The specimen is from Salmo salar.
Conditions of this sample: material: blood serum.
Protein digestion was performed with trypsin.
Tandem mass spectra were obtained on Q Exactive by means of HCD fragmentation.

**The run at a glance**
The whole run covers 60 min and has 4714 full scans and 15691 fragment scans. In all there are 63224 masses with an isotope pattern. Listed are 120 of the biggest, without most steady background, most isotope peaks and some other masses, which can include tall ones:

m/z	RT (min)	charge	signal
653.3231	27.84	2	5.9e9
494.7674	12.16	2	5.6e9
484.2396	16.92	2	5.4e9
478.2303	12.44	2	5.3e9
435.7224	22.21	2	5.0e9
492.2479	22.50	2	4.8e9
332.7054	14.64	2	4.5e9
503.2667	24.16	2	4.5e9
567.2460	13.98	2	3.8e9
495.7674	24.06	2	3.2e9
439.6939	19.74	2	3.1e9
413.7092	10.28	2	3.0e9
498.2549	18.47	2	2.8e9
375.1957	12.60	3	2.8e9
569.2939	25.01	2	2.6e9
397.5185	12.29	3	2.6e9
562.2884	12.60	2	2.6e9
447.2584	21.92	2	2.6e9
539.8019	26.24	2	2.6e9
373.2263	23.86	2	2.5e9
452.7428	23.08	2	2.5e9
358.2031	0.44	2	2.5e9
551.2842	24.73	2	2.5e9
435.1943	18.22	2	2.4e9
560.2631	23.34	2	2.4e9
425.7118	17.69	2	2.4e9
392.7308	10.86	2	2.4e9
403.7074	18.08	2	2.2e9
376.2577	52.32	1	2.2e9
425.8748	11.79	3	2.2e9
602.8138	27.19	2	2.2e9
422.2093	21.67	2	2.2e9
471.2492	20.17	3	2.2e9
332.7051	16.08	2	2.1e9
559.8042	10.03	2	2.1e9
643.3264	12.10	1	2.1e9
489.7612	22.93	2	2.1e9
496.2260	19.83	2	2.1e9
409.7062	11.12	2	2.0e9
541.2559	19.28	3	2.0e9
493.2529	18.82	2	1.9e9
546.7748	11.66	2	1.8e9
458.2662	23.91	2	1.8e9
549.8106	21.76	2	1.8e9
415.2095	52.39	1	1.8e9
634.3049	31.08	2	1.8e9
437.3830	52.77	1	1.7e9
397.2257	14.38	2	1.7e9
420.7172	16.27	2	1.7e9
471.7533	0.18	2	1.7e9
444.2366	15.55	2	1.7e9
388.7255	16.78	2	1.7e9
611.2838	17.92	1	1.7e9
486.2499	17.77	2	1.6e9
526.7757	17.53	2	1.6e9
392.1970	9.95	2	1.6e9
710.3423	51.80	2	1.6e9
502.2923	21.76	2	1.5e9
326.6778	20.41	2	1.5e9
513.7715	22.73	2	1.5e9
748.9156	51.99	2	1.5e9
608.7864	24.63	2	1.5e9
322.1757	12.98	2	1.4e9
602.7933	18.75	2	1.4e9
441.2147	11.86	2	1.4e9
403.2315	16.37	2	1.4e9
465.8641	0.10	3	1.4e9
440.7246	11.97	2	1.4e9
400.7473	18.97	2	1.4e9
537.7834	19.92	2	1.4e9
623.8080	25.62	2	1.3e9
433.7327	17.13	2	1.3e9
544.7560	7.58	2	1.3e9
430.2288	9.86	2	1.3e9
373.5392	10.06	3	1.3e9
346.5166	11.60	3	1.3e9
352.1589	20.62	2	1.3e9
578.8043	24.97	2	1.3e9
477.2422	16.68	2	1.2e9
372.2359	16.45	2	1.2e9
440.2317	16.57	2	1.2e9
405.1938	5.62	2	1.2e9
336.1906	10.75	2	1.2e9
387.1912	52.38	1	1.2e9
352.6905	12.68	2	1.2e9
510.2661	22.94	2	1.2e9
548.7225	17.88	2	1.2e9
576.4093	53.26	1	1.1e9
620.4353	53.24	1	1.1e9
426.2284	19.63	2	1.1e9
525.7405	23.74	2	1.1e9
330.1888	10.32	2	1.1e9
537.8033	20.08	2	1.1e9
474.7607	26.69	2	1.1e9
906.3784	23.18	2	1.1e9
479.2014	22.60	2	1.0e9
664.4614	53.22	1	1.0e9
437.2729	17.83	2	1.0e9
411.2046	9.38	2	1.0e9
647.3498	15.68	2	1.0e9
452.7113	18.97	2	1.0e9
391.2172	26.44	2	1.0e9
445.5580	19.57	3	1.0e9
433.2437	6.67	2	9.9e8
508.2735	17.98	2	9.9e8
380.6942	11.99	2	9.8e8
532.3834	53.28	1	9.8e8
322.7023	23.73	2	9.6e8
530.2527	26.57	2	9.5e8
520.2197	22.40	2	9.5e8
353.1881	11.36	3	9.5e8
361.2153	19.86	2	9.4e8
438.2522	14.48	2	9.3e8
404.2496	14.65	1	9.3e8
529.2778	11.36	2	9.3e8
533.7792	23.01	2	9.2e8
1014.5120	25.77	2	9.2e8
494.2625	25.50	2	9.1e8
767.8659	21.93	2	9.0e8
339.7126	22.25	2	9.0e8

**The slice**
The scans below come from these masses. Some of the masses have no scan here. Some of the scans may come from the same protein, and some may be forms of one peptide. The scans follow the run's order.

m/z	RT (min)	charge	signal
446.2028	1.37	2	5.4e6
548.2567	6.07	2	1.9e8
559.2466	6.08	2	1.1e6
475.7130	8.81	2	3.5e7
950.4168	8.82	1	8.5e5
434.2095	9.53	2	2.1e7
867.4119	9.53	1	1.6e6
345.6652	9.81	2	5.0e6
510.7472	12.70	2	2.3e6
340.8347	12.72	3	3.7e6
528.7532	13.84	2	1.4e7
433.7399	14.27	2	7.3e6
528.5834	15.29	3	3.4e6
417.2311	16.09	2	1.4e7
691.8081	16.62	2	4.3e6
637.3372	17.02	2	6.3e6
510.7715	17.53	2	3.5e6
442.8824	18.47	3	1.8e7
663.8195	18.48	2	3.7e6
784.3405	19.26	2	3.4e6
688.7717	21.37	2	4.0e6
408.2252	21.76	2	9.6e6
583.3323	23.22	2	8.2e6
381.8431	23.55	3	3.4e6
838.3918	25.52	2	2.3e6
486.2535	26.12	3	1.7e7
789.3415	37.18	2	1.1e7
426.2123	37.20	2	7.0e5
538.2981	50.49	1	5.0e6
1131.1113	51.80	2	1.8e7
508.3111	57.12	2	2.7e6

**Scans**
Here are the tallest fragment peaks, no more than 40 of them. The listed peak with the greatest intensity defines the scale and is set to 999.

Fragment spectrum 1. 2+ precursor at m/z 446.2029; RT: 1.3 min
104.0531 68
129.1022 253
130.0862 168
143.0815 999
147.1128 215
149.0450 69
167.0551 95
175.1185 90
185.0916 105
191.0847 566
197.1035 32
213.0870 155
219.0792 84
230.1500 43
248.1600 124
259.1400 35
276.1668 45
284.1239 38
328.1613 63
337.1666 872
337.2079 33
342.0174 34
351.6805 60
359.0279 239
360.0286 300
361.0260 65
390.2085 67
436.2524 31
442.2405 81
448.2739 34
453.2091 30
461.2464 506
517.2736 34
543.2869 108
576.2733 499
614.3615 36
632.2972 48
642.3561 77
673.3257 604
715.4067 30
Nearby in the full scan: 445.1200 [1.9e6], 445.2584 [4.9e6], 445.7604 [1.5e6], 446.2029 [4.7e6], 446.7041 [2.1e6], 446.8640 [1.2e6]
Putative peptide: SMPDANTR
Assignment confidence: firm
Protein: Complement component C9 (c9, A0A1S3LT49)
Assigned peaks: y1+ +R 175.1185 | y2+ +T 276.1668 | y3+ +N 390.2085 | y4+ +A 461.2464 | y5+ +D 576.2733 | y6+ +P 673.3257 | y6++ 337.1666 | b2+ +SM 219.0792 | y2-NH3+ 259.1400 | y6-H2O++ 328.1613 | a2+ 191.0847 | int(PD-CO) 185.0916 | int(PD) 213.0870 | int(PDA) 284.1239 | imm M 104.0531

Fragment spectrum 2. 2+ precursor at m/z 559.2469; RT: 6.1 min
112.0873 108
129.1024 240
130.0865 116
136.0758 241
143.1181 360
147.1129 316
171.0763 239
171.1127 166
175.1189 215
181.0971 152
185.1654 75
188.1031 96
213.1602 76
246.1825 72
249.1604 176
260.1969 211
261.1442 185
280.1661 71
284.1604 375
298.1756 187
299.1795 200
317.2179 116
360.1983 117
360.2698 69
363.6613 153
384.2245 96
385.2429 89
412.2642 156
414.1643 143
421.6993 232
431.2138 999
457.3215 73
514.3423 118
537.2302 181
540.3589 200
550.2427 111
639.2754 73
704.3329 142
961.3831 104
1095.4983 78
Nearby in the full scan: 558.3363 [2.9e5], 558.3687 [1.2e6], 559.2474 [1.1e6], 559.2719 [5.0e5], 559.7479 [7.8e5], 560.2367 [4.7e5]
Putative peptide: LYDTNEQGR with a sodium ion in place of a proton (+21.982 Da) (unlocalised)
Assignment confidence: speculative
Protein: Complement component C9 (c9, A0A1S3LT49), if the peptide is right
Assigned peaks: y1+ +R 175.1189 | y3+ +QG 360.1983 | y6+ +TNE 704.3329 | b3+ +LYD[Cation:Na] 414.1643 | a2+ 249.1604 | p-H2O++ 550.2427 | imm R-NH3 112.0873 | imm Y 136.0758

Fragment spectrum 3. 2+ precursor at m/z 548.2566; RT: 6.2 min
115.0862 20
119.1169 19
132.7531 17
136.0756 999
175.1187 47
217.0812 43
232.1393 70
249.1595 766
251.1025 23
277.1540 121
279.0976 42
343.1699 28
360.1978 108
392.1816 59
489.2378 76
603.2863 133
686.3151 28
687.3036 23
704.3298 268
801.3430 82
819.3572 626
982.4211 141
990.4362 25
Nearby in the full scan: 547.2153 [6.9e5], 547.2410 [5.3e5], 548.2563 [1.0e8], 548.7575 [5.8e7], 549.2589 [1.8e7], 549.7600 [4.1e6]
Putative peptide: LYDTNEQGR
Assignment confidence: firm
Protein: Complement component C9 (c9, A0A1S3LT49)
Assigned peaks: y1+ +R 175.1187 | y2+ +G 232.1393 | y3+ +Q 360.1978 | y4+ +E 489.2378 | y5+ +N 603.2863 | y6+ +T 704.3298 | y7+ +D 819.3572 | y8+ +Y 982.4211 | b2+ +LY 277.1540 | b3+ +D 392.1816 | y3-NH3+ 343.1699 | y6-H2O+ 686.3151 | y6-NH3+ 687.3036 | y7-H2O+ 801.3430 | a2+ 249.1595 | int(DT) 217.0812 | int(YD-CO) 251.1025 | int(YD) 279.0976 | imm Y 136.0756

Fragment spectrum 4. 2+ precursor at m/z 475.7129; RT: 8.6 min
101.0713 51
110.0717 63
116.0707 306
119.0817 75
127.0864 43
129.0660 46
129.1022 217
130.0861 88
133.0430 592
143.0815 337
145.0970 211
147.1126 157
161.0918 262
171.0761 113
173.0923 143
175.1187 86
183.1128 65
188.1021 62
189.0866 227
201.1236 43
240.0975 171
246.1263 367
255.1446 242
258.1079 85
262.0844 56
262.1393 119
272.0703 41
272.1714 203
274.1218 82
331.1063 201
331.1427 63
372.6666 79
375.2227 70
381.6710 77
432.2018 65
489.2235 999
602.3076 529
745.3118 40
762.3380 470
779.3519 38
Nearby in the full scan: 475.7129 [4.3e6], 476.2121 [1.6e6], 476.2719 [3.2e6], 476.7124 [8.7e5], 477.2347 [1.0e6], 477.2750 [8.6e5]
Putative peptide: STC[Carbamidomethyl]LGC[Carbamidomethyl]PR
Assignment confidence: firm
Protein: Kininogen-1 (LOC106613935, A0A1S3T6N2)
Assigned peaks: y1+ +R 175.1187 | y2+ +P 272.1714 | y3+ +C[Carbamidomethyl] 432.2018 | y4+ +G 489.2235 | y5+ +L 602.3076 | y6+ +C[Carbamidomethyl] 762.3380 | y6++ 381.6710 | b2+ +ST 189.0866 | y2-NH3+ 255.1446 | y6-NH3+ 745.3118 | b2-H2O+ 171.0761 | b3-H2O+ 331.1063 | a2+ 161.0918 | int(C[Carbamidomethyl]L-CO) 246.1263 | int(TC[Carbamidomethyl]) 262.0844 | int(C[Carbamidomethyl]L) 274.1218 | int(C[Carbamidomethyl]LG) 331.1427 | imm C(cam) 133.0430

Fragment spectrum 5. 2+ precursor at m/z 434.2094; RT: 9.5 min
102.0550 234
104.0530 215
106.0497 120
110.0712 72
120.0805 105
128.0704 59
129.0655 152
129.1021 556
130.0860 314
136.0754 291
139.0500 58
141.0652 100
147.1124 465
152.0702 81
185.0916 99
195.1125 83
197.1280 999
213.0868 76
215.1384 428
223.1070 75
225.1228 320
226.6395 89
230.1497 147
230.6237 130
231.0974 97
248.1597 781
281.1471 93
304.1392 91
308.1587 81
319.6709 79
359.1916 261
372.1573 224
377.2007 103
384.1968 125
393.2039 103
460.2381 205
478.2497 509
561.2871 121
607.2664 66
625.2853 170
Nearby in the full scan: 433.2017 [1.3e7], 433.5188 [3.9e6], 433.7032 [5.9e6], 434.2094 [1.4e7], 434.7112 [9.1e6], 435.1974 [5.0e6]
Putative peptide: ELM[Oxidation]TETK
Assignment confidence: firm
Protein: Complement component C9 (c9, A0A1S3LT49)
Assigned peaks: y1+ +K 147.1124 | y2+ +T 248.1597 | y3+ +E 377.2007 | y4+ +T 478.2497 | y5+ +M[Oxidation] 625.2853 | y1-H2O+ 129.1021 | y1-NH3+ 130.0860 | y2-H2O+ 230.1497 | y3-H2O+ 359.1916 | y4-H2O+ 460.2381 | y4-H2O++ 230.6237 | y5-CH4SO+ 561.2871 | y5-H2O++ 304.1392 | b2-H2O+ 225.1228 | b3-H2O+ 372.1573 | a1+ 102.0550 | a2+ 215.1384 | int(TE-H2O) 213.0868 | int(TE) 231.0974 | imm M 104.0530

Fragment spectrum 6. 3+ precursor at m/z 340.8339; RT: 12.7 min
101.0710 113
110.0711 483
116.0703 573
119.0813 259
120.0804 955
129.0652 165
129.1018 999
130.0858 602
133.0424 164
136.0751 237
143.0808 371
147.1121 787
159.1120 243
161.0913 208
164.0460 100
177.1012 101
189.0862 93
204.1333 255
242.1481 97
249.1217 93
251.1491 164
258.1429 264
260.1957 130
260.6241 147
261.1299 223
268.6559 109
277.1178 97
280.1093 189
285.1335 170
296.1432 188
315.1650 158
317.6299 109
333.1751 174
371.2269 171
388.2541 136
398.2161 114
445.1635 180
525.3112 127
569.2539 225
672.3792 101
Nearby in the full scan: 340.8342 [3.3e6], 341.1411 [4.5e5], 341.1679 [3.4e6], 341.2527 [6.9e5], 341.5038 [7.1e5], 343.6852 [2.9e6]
Putative peptide: STC[Carbamidomethyl]FHLQK
Assignment confidence: firm
Protein: Uncharacterized protein (LOC106570873, A0ABM3CXL7)
Assigned peaks: y1+ +K 147.1121 | y3+ +LQ 388.2541 | y4+ +H 525.3112 | y5+ +F 672.3792 | b2+ +ST 189.0862 | y1-H2O+ 129.1018 | y1-NH3+ 130.0858 | y2-NH3+ 258.1429 | y3-NH3+ 371.2269 | a2+ 161.0913 | int(FHL) 398.2161 | int(C[Carbamidomethyl]FH) 445.1635 | imm Q 101.0710 | imm H 110.0711 | imm F 120.0804 | imm C(cam) 133.0424

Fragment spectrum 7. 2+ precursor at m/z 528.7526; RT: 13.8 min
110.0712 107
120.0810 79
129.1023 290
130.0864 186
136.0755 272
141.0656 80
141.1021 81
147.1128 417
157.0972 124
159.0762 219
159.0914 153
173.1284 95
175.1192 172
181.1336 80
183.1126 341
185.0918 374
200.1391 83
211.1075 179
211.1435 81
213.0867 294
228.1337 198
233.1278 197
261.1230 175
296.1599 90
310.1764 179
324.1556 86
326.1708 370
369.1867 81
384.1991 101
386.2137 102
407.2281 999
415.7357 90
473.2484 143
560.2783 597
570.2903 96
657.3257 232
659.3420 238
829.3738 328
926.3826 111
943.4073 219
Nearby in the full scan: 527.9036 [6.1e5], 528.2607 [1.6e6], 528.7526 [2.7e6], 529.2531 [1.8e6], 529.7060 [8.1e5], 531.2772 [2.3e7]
Putative peptide: INGDSYPYK
Assignment confidence: firm
Protein: Uncharacterized protein (LOC106570873, A0ABM3CXL7)
Assigned peaks: y1+ +K 147.1128 | y2+ +Y 310.1764 | y3+ +P 407.2281 | y4+ +Y 570.2903 | y5+ +S 657.3257 | y7+ +GD 829.3738 | y8+ +N 943.4073 | b2+ +IN 228.1337 | y1-H2O+ 129.1023 | y1-NH3+ 130.0864 | y8-NH3+ 926.3826 | b2-NH3+ 211.1075 | a2+ 200.1391 | int(YP-CO) 233.1278 | int(YP) 261.1230 | imm Y 136.0755

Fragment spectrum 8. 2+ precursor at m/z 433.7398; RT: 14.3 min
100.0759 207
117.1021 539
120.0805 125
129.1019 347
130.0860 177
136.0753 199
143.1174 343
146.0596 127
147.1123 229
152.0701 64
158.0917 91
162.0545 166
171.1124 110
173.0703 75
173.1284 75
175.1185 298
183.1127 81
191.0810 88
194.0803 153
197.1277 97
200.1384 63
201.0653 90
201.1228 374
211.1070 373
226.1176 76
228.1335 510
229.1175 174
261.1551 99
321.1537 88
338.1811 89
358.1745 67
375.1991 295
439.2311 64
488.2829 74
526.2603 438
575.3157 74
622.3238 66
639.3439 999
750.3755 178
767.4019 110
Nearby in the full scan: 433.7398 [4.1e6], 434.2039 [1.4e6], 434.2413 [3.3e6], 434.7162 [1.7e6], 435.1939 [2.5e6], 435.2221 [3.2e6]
Putative peptide: VQLSTYR
Assignment confidence: firm
Protein: Complement component C9 (c9, A0A1S3LT49)
Assigned peaks: y1+ +R 175.1185 | y2+ +Y 338.1811 | y3+ +T 439.2311 | y4+ +S 526.2603 | y5+ +L 639.3439 | y6+ +Q 767.4019 | b2+ +VQ 228.1335 | y1-NH3+ 158.0917 | y2-NH3+ 321.1537 | y5-NH3+ 622.3238 | y6-NH3+ 750.3755 | y6-H2O++ 375.1991 | b2-NH3+ 211.1070 | a2+ 200.1384 | int(LS-CO) 173.1284 | int(LS-H2O) 183.1127 | int(LS) 201.1228 | imm Y 136.0753

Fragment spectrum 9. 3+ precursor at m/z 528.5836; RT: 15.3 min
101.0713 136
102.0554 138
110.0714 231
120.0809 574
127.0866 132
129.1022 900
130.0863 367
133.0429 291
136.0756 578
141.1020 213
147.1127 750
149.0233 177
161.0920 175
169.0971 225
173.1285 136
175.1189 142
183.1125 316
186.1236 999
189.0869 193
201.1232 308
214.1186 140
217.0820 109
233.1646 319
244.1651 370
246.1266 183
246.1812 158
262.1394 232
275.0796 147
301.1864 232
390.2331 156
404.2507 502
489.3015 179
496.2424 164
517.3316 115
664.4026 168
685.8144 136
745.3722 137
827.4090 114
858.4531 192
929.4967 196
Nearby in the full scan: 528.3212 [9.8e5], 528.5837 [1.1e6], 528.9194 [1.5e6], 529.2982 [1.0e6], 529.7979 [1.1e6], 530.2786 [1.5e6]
Putative peptide: NVC[Carbamidomethyl]NSEEYVVKDK
Assignment confidence: good
Protein: Uncharacterized protein (LOC106570873, A0ABM3CXL7)
Assigned peaks: y1+ +K 147.1127 | y2+ +D 262.1394 | y3+ +K 390.2331 | y4+ +V 489.3015 | y11++ 685.8144 | b2+ +NV 214.1186 | y1-H2O+ 129.1022 | y1-NH3+ 130.0863 | a2+ 186.1236 | imm E 102.0554 | imm C(cam) 133.0429 | imm Y 136.0756

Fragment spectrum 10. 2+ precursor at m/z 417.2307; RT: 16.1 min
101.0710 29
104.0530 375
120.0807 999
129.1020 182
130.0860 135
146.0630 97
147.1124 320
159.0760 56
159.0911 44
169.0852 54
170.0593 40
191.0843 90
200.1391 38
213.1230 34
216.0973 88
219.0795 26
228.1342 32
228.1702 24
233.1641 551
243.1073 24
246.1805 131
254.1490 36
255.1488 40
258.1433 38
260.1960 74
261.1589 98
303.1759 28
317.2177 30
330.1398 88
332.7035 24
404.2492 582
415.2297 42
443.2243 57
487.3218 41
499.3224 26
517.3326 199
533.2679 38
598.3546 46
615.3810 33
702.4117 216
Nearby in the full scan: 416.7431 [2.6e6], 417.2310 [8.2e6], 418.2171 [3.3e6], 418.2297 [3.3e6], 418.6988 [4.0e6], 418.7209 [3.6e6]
Putative peptide: MSQNILK
Assignment confidence: firm
Protein: Uncharacterized protein (LOC106570873, A0ABM3CXL7)
Assigned peaks: y1+ +K 147.1124 | y2+ +L 260.1960 | y4+ +NI 487.3218 | y5+ +Q 615.3810 | y6+ +S 702.4117 | b2+ +MS 219.0795 | y1-H2O+ 129.1020 | y1-NH3+ 130.0860 | y5-NH3+ 598.3546 | a2+ 191.0843 | int(SQN) 330.1398 | int(SQNI) 443.2243 | imm Q 101.0710 | imm M 104.0530

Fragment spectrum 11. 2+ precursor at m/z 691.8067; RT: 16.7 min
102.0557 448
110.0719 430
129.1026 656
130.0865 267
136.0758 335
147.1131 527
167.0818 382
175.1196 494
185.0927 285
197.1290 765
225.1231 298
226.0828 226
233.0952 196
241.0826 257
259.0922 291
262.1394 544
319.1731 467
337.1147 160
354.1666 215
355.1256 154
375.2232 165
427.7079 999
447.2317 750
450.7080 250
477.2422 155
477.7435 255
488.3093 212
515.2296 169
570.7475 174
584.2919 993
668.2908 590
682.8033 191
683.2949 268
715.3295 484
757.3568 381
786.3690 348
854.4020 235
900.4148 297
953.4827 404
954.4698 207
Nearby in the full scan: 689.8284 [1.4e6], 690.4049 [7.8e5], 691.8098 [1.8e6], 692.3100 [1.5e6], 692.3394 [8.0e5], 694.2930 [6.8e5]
Putative peptide: [Gln->pyro-Glu]-QIEENAMHQGSR
Assignment confidence: firm
Protein: Uncharacterized protein (LOC106570873, A0ABM3CXL7)
Assigned peaks: y1+ +R 175.1196 | y3+ +GS 319.1731 | y4+ +Q 447.2317 | y5+ +H 584.2919 | y6+ +M 715.3295 | y7+ +A 786.3690 | y8+ +N 900.4148 | y8++ 450.7080 | y9++ +E 515.2296 | b2+ +[Gln->pyro-Glu]-QI 225.1231 | b3+ +E 354.1666 | b6+ +ENA 668.2908 | y10-H2O++ 570.7475 | a2+ 197.1290 | p-H2O++ 682.8033 | p-NH3++ 683.2949 | int(EE-H2O) 241.0826 | int(EE) 259.0922 | imm E 102.0557 | imm H 110.0719

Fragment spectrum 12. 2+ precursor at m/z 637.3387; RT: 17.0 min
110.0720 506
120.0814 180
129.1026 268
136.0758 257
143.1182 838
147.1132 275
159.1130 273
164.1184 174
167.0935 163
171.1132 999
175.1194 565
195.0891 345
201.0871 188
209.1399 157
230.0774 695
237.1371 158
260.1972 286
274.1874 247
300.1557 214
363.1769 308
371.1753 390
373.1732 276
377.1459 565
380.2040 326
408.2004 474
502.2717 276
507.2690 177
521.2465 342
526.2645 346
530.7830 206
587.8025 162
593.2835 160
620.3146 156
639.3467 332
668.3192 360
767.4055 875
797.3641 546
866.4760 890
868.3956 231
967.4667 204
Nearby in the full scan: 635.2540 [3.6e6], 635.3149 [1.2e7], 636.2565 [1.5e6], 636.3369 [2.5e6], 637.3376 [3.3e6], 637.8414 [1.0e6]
Compared with scan 8, the neutral mass is about 407.20 Da heavier. Recurring here: scan 8's y1+, y4+, y5+ and y6+.
Putative peptide: VNGHVQLSTYR
Assignment confidence: firm
Protein: Complement component C9 (c9, A0A1S3LT49)
Assigned peaks: y1+ +R 175.1194 | y4+ +STY 526.2645 | y5+ +L 639.3467 | y6+ +Q 767.4055 | y7+ +V 866.4760 | y8++ +H 502.2717 | y9++ +G 530.7830 | y10++ +N 587.8025 | b4+ 408.2004 | b5+ +V 507.2690 | a4+ 380.2040 | imm H 110.0720 | imm Y 136.0758

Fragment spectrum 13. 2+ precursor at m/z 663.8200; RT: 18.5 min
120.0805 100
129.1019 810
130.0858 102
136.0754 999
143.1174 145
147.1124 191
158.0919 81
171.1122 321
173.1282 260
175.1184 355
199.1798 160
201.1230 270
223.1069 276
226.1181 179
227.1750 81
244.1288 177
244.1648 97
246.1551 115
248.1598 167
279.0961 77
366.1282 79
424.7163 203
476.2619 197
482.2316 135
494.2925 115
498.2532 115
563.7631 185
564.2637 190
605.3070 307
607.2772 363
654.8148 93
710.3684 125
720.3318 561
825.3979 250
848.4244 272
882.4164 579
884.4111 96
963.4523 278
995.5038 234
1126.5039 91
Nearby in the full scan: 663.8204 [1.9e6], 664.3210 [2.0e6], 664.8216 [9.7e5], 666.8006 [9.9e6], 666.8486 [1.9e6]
Putative peptide: LSYDKDEMVAR
Assignment confidence: firm
Protein: Transaldolase (LOC106587773, A0ABM3E089)
Assigned peaks: y1+ +R 175.1184 | y2+ +A 246.1551 | y4+ +MV 476.2619 | y5+ +E 605.3070 | y6+ +D 720.3318 | y7+ +K 848.4244 | y7++ 424.7163 | y8+ +D 963.4523 | y8++ 482.2316 | y9+ +Y 1126.5039 | y9++ 563.7631 | y10++ +S 607.2772 | b2+ +LS 201.1230 | y1-NH3+ 158.0919 | a2+ 173.1282 | p-H2O++ 654.8148 | int(VA-CO) 143.1174 | int(VA) 171.1122 | int(DK) 244.1288 | int(YD) 279.0961 | int(SYD) 366.1282 | imm Y 136.0754 | y9++ isotope 564.2637

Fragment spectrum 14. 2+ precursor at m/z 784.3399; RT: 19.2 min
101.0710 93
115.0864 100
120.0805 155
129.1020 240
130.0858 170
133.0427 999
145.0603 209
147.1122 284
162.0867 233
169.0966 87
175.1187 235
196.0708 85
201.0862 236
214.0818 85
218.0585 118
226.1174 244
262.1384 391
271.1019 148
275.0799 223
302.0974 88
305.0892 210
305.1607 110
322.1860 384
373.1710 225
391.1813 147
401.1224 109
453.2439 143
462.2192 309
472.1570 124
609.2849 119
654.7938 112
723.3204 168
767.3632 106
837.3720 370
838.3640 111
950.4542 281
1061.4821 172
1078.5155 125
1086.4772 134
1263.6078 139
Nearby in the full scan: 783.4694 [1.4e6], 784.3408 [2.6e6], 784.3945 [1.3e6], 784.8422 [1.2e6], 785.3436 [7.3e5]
Putative peptide: SGC[Carbamidomethyl]GGAQINNFAEDK
Assignment confidence: firm
Protein: Uncharacterized protein (LOC106570873, A0ABM3CXL7)
Assigned peaks: y1+ +K 147.1122 | y2+ +D 262.1384 | y3+ +E 391.1813 | y4+ +A 462.2192 | y5+ +F 609.2849 | y6+ +N 723.3204 | y7+ +N 837.3720 | y8+ +I 950.4542 | y9+ +Q 1078.5155 | b2+ +SG 145.0603 | b3+ +C[Carbamidomethyl] 305.0892 | y1-H2O+ 129.1020 | y1-NH3+ 130.0858 | y3-H2O+ 373.1710 | y9-NH3+ 1061.4821 | b5-H2O+ 401.1224 | b6-H2O+ 472.1570 | int(AE) 201.0862 | int(GC[Carbamidomethyl]) 218.0585 | int(GC[Carbamidomethyl]G) 275.0799 | imm Q 101.0710 | imm F 120.0805 | imm C(cam) 133.0427

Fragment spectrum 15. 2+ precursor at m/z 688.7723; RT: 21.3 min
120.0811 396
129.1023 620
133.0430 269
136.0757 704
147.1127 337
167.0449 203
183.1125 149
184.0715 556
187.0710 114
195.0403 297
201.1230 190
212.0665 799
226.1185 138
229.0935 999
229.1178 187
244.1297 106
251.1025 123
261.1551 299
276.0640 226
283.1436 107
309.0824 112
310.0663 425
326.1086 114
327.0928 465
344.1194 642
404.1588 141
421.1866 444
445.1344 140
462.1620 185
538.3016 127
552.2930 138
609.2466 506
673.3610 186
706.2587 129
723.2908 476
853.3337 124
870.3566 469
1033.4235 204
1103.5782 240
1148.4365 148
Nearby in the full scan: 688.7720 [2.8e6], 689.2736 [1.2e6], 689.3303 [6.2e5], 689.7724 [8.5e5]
Putative peptide: NNDYFNGMC[Carbamidomethyl]NK
Assignment confidence: firm
Protein: Complement component C9 (c9, A0A1S3LT49)
Assigned peaks: y1+ +K 147.1127 | y2+ +N 261.1551 | y3+ +C[Carbamidomethyl] 421.1866 | y5+ +GM 609.2466 | y6+ +N 723.2908 | y7+ +F 870.3566 | y8+ +Y 1033.4235 | y9+ +D 1148.4365 | b2+ +NN 229.0935 | b3+ +D 344.1194 | y1-H2O+ 129.1023 | y2-NH3+ 244.1297 | y3-NH3+ 404.1588 | y6-NH3+ 706.2587 | y7-NH3+ 853.3337 | b2-NH3+ 212.0665 | b3-H2O+ 326.1086 | b3-NH3+ 327.0928 | imm F 120.0811 | imm C(cam) 133.0430 | imm Y 136.0757

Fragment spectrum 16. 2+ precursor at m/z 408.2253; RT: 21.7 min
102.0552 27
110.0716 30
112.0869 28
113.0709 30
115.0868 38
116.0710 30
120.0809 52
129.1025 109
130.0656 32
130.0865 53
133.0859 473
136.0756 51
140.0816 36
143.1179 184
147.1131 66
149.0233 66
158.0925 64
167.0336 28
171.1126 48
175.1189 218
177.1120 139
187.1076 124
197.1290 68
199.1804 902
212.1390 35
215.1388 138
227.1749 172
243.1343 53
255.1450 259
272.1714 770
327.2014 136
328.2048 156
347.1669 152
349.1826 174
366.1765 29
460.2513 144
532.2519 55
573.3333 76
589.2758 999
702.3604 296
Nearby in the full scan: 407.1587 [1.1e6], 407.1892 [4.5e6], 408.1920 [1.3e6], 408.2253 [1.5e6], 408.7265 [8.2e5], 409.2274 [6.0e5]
Putative peptide: ILGMEPR
Assignment confidence: firm
Protein: Complement component C9 (c9, A0A1S3LT49)
Assigned peaks: y1+ +R 175.1189 | y2+ +P 272.1714 | y4+ +ME 532.2519 | y5+ +G 589.2758 | y6+ +L 702.3604 | b2+ +IL 227.1749 | y1-NH3+ 158.0925 | y2-NH3+ 255.1450 | a2+ 199.1804 | int(LG-CO) 143.1179 | int(LG) 171.1126 | imm E 102.0552 | imm R-NH3 112.0869

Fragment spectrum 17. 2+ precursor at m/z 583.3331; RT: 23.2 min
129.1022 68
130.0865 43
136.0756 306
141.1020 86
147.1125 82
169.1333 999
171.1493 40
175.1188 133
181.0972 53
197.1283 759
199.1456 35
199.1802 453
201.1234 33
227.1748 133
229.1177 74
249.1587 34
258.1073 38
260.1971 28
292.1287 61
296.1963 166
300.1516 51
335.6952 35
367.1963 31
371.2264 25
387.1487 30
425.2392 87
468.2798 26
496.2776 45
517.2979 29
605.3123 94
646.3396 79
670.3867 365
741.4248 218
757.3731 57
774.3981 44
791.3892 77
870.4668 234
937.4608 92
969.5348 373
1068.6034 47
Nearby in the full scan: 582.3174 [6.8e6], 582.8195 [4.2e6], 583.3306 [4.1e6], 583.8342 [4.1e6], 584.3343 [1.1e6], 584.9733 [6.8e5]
Putative peptide: PVVEAPVVAER
Assignment confidence: firm
Protein: Kininogen-1 (LOC106613935, A0A1S3T6N2)
Assigned peaks: y1+ +R 175.1188 | y6+ 670.3867 | y6++ 335.6952 | y7+ +A 741.4248 | y8+ +E 870.4668 | y9+ +V 969.5348 | y10+ +V 1068.6034 | b2+ +PV 197.1283 | b3+ +V 296.1963 | b4+ +E 425.2392 | b5+ +A 496.2776 | a2+ 169.1333 | a5+ 468.2798 | int(VV-CO) 171.1493 | int(VV) 199.1456 | int(VE-CO) 201.1234 | int(VE) 229.1177

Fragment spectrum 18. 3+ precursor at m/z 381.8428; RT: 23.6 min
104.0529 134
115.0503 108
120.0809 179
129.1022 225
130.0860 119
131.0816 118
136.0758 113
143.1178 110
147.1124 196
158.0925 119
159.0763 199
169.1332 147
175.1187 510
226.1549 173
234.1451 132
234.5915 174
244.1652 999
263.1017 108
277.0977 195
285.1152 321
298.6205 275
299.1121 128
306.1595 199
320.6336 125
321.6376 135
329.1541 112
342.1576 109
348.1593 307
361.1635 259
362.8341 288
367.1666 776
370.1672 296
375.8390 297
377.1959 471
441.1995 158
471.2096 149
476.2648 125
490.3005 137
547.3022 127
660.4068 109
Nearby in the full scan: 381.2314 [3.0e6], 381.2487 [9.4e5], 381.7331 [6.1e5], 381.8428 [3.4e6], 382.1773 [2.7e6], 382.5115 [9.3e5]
Putative peptide: GGTLETAVAMR with a calcium ion in place of two protons (+37.947 Da) (unlocalised)
Assignment confidence: good
Protein: Complement component C9 (c9, A0A1S3LT49)
Assigned peaks: y1+ +R 175.1187 | y2+ +M 306.1595 | y3+ +A 377.1959 | y4+ +V 476.2648 | y5+ +A 547.3022 | y10+++ 362.8341 | b2+ +GG 115.0503 | y1-NH3+ 158.0925 | p-H2O+++ 375.8390 | imm M 104.0529

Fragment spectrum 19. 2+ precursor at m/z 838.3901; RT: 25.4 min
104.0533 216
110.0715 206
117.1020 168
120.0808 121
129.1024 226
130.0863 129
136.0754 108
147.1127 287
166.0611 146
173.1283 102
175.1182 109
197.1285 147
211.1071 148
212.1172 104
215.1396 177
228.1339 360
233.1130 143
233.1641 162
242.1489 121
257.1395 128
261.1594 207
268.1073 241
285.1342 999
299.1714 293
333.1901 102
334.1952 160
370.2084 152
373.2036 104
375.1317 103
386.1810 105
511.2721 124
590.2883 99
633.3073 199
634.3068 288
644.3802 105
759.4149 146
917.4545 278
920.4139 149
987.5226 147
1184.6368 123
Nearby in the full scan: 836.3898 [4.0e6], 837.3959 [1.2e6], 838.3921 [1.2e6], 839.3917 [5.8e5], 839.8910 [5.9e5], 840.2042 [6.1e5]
Putative peptide: FHTNC[Carbamidomethyl]VPETLDNTK
Assignment confidence: good
Protein: Uncharacterized protein (LOC106570873, A0ABM3CXL7)
Assigned peaks: y1+ +K 147.1127 | y8+ 917.4545 | b2+ +FH 285.1342 | b3+ +T 386.1810 | y1-H2O+ 129.1024 | y1-NH3+ 130.0863 | a2+ 257.1395 | imm H 110.0715 | imm F 120.0808

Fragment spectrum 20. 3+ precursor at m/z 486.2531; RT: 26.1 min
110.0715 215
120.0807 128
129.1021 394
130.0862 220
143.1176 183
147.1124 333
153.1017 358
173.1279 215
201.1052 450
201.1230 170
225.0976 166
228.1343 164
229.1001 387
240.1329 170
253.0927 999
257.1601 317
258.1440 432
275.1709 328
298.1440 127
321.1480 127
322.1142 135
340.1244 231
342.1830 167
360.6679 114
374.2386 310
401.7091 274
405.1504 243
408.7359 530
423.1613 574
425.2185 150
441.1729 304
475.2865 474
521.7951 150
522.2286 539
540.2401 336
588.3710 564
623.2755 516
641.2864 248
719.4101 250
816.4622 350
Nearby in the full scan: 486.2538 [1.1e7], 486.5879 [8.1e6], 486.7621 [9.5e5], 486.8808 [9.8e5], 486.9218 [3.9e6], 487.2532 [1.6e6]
Putative peptide: DHSTVTPMLTVQK
Assignment confidence: firm
Protein: Transaldolase (LOC106587773, A0ABM3E089)
Assigned peaks: y1+ +K 147.1124 | y2+ +Q 275.1709 | y3+ +V 374.2386 | y4+ +T 475.2865 | y5+ +L 588.3710 | y6+ +M 719.4101 | y7+ +P 816.4622 | y7++ 408.7359 | b2+ +DH 253.0927 | b3+ +S 340.1244 | b4+ +T 441.1729 | b5+ +V 540.2401 | b6+ +T 641.2864 | b6++ 321.1480 | y1-H2O+ 129.1021 | y1-NH3+ 130.0862 | y2-H2O+ 257.1601 | y2-NH3+ 258.1440 | b3-H2O+ 322.1142 | b4-H2O+ 423.1613 | b5-H2O+ 522.2286 | b6-H2O+ 623.2755 | b7-H2O++ 360.6679 | a2+ 225.0976 | int(TV-CO) 173.1279 | int(PM-CO) 201.1052 | int(TV) 201.1230 | int(VQ) 228.1343 | int(PM) 229.1001 | int(PML) 342.1830 | imm H 110.0715

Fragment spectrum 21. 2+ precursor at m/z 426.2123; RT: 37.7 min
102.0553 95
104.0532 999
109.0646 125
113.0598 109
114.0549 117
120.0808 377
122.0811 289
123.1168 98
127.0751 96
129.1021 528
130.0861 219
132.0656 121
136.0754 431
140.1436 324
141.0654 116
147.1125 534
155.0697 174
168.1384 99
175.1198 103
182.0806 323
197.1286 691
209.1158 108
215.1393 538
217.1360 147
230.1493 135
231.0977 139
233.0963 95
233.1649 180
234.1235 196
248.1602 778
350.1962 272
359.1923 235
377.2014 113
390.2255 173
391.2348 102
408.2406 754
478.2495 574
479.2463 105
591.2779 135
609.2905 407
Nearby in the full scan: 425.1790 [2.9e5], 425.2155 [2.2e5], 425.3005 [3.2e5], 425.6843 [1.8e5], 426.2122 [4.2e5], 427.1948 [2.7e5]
Relative to scan 5, the neutral mass is about 15.99 Da lighter. The peaks in common include that scan's y1+, y2+, y3+ and y4+. Shifted by that mass: that scan's y5+ to 609.2905.
Putative peptide: ELMTETK
Assignment confidence: firm
Protein: Complement component C9 (c9, A0A1S3LT49)
Assigned peaks: y1+ +K 147.1125 | y2+ +T 248.1602 | y3+ +E 377.2014 | y4+ +T 478.2495 | y5+ +M 609.2905 | y1-H2O+ 129.1021 | y1-NH3+ 130.0861 | y2-H2O+ 230.1493 | y3-H2O+ 359.1923 | y5-H2O+ 591.2779 | a1+ 102.0553 | a2+ 215.1393 | int(TE) 231.0977 | int(MT) 233.0963 | imm M 104.0532

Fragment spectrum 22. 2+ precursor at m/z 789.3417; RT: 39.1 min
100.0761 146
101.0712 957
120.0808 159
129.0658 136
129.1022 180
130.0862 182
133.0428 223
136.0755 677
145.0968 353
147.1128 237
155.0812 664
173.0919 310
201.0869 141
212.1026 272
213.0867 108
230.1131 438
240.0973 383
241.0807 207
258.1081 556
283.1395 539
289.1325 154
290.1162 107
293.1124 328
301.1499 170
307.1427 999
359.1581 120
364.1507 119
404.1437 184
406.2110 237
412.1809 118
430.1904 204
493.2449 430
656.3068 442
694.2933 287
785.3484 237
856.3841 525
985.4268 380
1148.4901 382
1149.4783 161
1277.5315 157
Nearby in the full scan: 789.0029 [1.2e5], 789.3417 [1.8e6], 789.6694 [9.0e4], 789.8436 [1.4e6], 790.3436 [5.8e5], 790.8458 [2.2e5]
Putative peptide: ATQEYEAEYSVC[Carbamidomethyl]K
Assignment confidence: firm
Protein: Complement component C9 (c9, A0A1S3LT49)
Assigned peaks: y1+ +K 147.1128 | y2+ +C[Carbamidomethyl] 307.1427 | y3+ +V 406.2110 | y4+ +S 493.2449 | y5+ +Y 656.3068 | y6+ +E 785.3484 | y7+ +A 856.3841 | y8+ +E 985.4268 | y9+ +Y 1148.4901 | y10+ +E 1277.5315 | b2+ +AT 173.0919 | b3+ +Q 301.1499 | b4+ +E 430.1904 | y1-H2O+ 129.1022 | y1-NH3+ 130.0862 | y2-H2O+ 289.1325 | y2-NH3+ 290.1162 | y11-H2O++ 694.2933 | b2-H2O+ 155.0812 | b3-H2O+ 283.1395 | b4-H2O+ 412.1809 | a2+ 145.0968 | int(EA) 201.0869 | int(TQ-H2O) 212.1026 | int(TQ) 230.1131 | int(QE-H2O) 240.0973 | int(QE) 258.1081 | int(EY) 293.1124 | int(TQE) 359.1581 | int(YEA) 364.1507 | imm Q 101.0712 | imm C(cam) 133.0428 | imm Y 136.0755

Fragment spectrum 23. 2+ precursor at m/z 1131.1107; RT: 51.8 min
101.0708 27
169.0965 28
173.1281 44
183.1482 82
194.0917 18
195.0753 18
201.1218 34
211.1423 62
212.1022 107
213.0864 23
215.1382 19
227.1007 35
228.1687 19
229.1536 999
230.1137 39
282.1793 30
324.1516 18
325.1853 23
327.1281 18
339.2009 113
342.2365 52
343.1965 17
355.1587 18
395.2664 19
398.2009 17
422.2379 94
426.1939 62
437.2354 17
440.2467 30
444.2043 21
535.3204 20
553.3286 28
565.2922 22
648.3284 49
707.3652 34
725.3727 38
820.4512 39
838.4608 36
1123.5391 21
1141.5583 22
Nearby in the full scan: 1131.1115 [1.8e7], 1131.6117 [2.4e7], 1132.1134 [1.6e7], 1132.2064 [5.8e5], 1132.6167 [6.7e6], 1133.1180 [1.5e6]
Putative peptide: TVGDAPALLSSEPEPIQTLIPL
Assignment confidence: good
Protein: Complement component C9 (c9, A0A1S3LT49)
Assigned peaks: y2+ +PL 229.1536 | y3+ +I 342.2365 | b2+ +TV 201.1218 | b5+ +GDA 444.2043 | b8+ +PAL 725.3727 | b9+ +L 838.4608 | b12+ +SSE 1141.5583 | y2-H2O+ 211.1423 | b4-H2O+ 355.1587 | b5-H2O+ 426.1939 | b8-H2O+ 707.3652 | b9-H2O+ 820.4512 | b12-H2O+ 1123.5391 | a2+ 173.1281 | int(AP) 169.0965 | int(QT-H2O) 212.1022 | int(TL) 215.1382 | int(EP) 227.1007 | int(QT) 230.1137 | int(PAL) 282.1793 | int(PEP) 324.1516 | int(IQT-H2O) 325.1853 | int(PIQ) 339.2009 | int(IQT) 343.1965 | int(PEPI) 437.2354 | int(PIQT) 440.2467 | int(PIQTL) 553.3286 | int(PEPIQ) 565.2922 | imm Q 101.0708

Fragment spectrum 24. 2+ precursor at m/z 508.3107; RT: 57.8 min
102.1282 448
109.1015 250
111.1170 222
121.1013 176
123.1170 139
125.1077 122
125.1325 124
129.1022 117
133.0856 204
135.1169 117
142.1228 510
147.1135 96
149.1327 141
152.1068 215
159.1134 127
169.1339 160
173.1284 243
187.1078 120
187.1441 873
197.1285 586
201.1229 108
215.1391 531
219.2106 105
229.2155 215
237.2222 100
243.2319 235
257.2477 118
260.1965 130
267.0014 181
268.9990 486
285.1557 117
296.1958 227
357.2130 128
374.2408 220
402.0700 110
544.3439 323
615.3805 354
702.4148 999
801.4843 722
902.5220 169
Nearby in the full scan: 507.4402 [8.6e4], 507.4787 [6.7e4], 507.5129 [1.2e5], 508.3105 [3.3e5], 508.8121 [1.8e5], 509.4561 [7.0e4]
Putative peptide: LTVSAGLNLK
Assignment confidence: firm
Protein: Complement component C9 (c9, A0A1S3LT49)
Assigned peaks: y1+ +K 147.1135 | y2+ +L 260.1965 | y3+ +N 374.2408 | y5+ +GL 544.3439 | y6+ +A 615.3805 | y7+ +S 702.4148 | y8+ +V 801.4843 | y9+ +T 902.5220 | b2+ +LT 215.1391 | y1-H2O+ 129.1022 | y3-NH3+ 357.2130 | b2-H2O+ 197.1285 | b3-H2O+ 296.1958 | a2+ 187.1441 | int(VS-CO) 159.1134 | int(TV-CO) 173.1284 | int(VS) 187.1078 | int(TV) 201.1229 | int(GLN) 285.1557

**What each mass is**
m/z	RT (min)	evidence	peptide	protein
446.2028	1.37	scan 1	SMPDANTR	Complement component C9 (A0A1S3LT49)
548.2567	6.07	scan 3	LYDTNEQGR	Complement component C9 (A0A1S3LT49)
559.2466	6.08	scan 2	LYDTNEQGR with a sodium ion in place of a proton (+21.982 Da); the site is not settled (only a guess)	Complement component C9 (A0A1S3LT49), if the peptide is right
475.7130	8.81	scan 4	STC[Carbamidomethyl]LGC[Carbamidomethyl]PR	Kininogen-1 (A0A1S3T6N2)
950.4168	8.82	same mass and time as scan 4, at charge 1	STC[Carbamidomethyl]LGC[Carbamidomethyl]PR	Kininogen-1 (A0A1S3T6N2)
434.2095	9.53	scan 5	ELM[Oxidation]TETK	Complement component C9 (A0A1S3LT49)
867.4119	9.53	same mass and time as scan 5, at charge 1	ELM[Oxidation]TETK	Complement component C9 (A0A1S3LT49)
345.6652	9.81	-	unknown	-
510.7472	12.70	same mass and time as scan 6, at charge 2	STC[Carbamidomethyl]FHLQK	Uncharacterized protein (A0ABM3CXL7)
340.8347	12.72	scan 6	STC[Carbamidomethyl]FHLQK	Uncharacterized protein (A0ABM3CXL7)
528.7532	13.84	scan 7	INGDSYPYK	Uncharacterized protein (A0ABM3CXL7)
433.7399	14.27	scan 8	VQLSTYR	Complement component C9 (A0A1S3LT49)
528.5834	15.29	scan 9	NVC[Carbamidomethyl]NSEEYVVKDK	Uncharacterized protein (A0ABM3CXL7)
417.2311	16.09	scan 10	MSQNILK	Uncharacterized protein (A0ABM3CXL7)
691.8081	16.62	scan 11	[Gln->pyro-Glu]-QIEENAMHQGSR	Uncharacterized protein (A0ABM3CXL7)
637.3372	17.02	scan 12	VNGHVQLSTYR	Complement component C9 (A0A1S3LT49)
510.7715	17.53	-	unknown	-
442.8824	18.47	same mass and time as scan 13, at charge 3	LSYDKDEMVAR	Transaldolase (A0ABM3E089)
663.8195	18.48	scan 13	LSYDKDEMVAR	Transaldolase (A0ABM3E089)
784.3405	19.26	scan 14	SGC[Carbamidomethyl]GGAQINNFAEDK	Uncharacterized protein (A0ABM3CXL7)
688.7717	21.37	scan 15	NNDYFNGMC[Carbamidomethyl]NK	Complement component C9 (A0A1S3LT49)
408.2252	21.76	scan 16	ILGMEPR	Complement component C9 (A0A1S3LT49)
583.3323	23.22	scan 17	PVVEAPVVAER	Kininogen-1 (A0A1S3T6N2)
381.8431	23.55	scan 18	GGTLETAVAMR with a calcium ion in place of two protons (+37.947 Da); the site is not settled	Complement component C9 (A0A1S3LT49)
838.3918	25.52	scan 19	FHTNC[Carbamidomethyl]VPETLDNTK	Uncharacterized protein (A0ABM3CXL7)
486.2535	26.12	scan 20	DHSTVTPMLTVQK	Transaldolase (A0ABM3E089)
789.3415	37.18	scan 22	ATQEYEAEYSVC[Carbamidomethyl]K	Complement component C9 (A0A1S3LT49)
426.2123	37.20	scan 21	ELMTETK	Complement component C9 (A0A1S3LT49)
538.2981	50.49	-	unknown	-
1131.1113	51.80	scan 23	TVGDAPALLSSEPEPIQTLIPL	Complement component C9 (A0A1S3LT49)
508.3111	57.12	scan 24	LTVSAGLNLK	Complement component C9 (A0A1S3LT49)

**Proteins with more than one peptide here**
- Scans 1, 3, 5, 8, 12, 15, 16, 18, 21, 22, 23 and 24: 11 peptides of Complement component C9 (c9, A0A1S3LT49). These scans cover residues 151-159, 167-173, 178-188, 231-247, 295-305, 430-440, 460-489 and 496-508 of its 602 residues. Scan 2 may belong here too.
- Scans 4 and 17: 2 peptides of Kininogen-1 (LOC106613935, A0A1S3T6N2). These scans cover residues 134-152 of its 371 residues.
- Scans 6, 7, 9, 10, 11, 14 and 19: 7 peptides of Uncharacterized protein (LOC106570873, A0ABM3CXL7). These scans cover residues 322-334, 373-384, 448-454, 915-928, 1034-1041, 1144-1158 and 1383-1391 of its 2626 residues.
- Scans 13 and 20: 2 peptides of Transaldolase (LOC106587773, A0ABM3E089). These scans cover residues 112-122 and 267-279 of its 338 residues.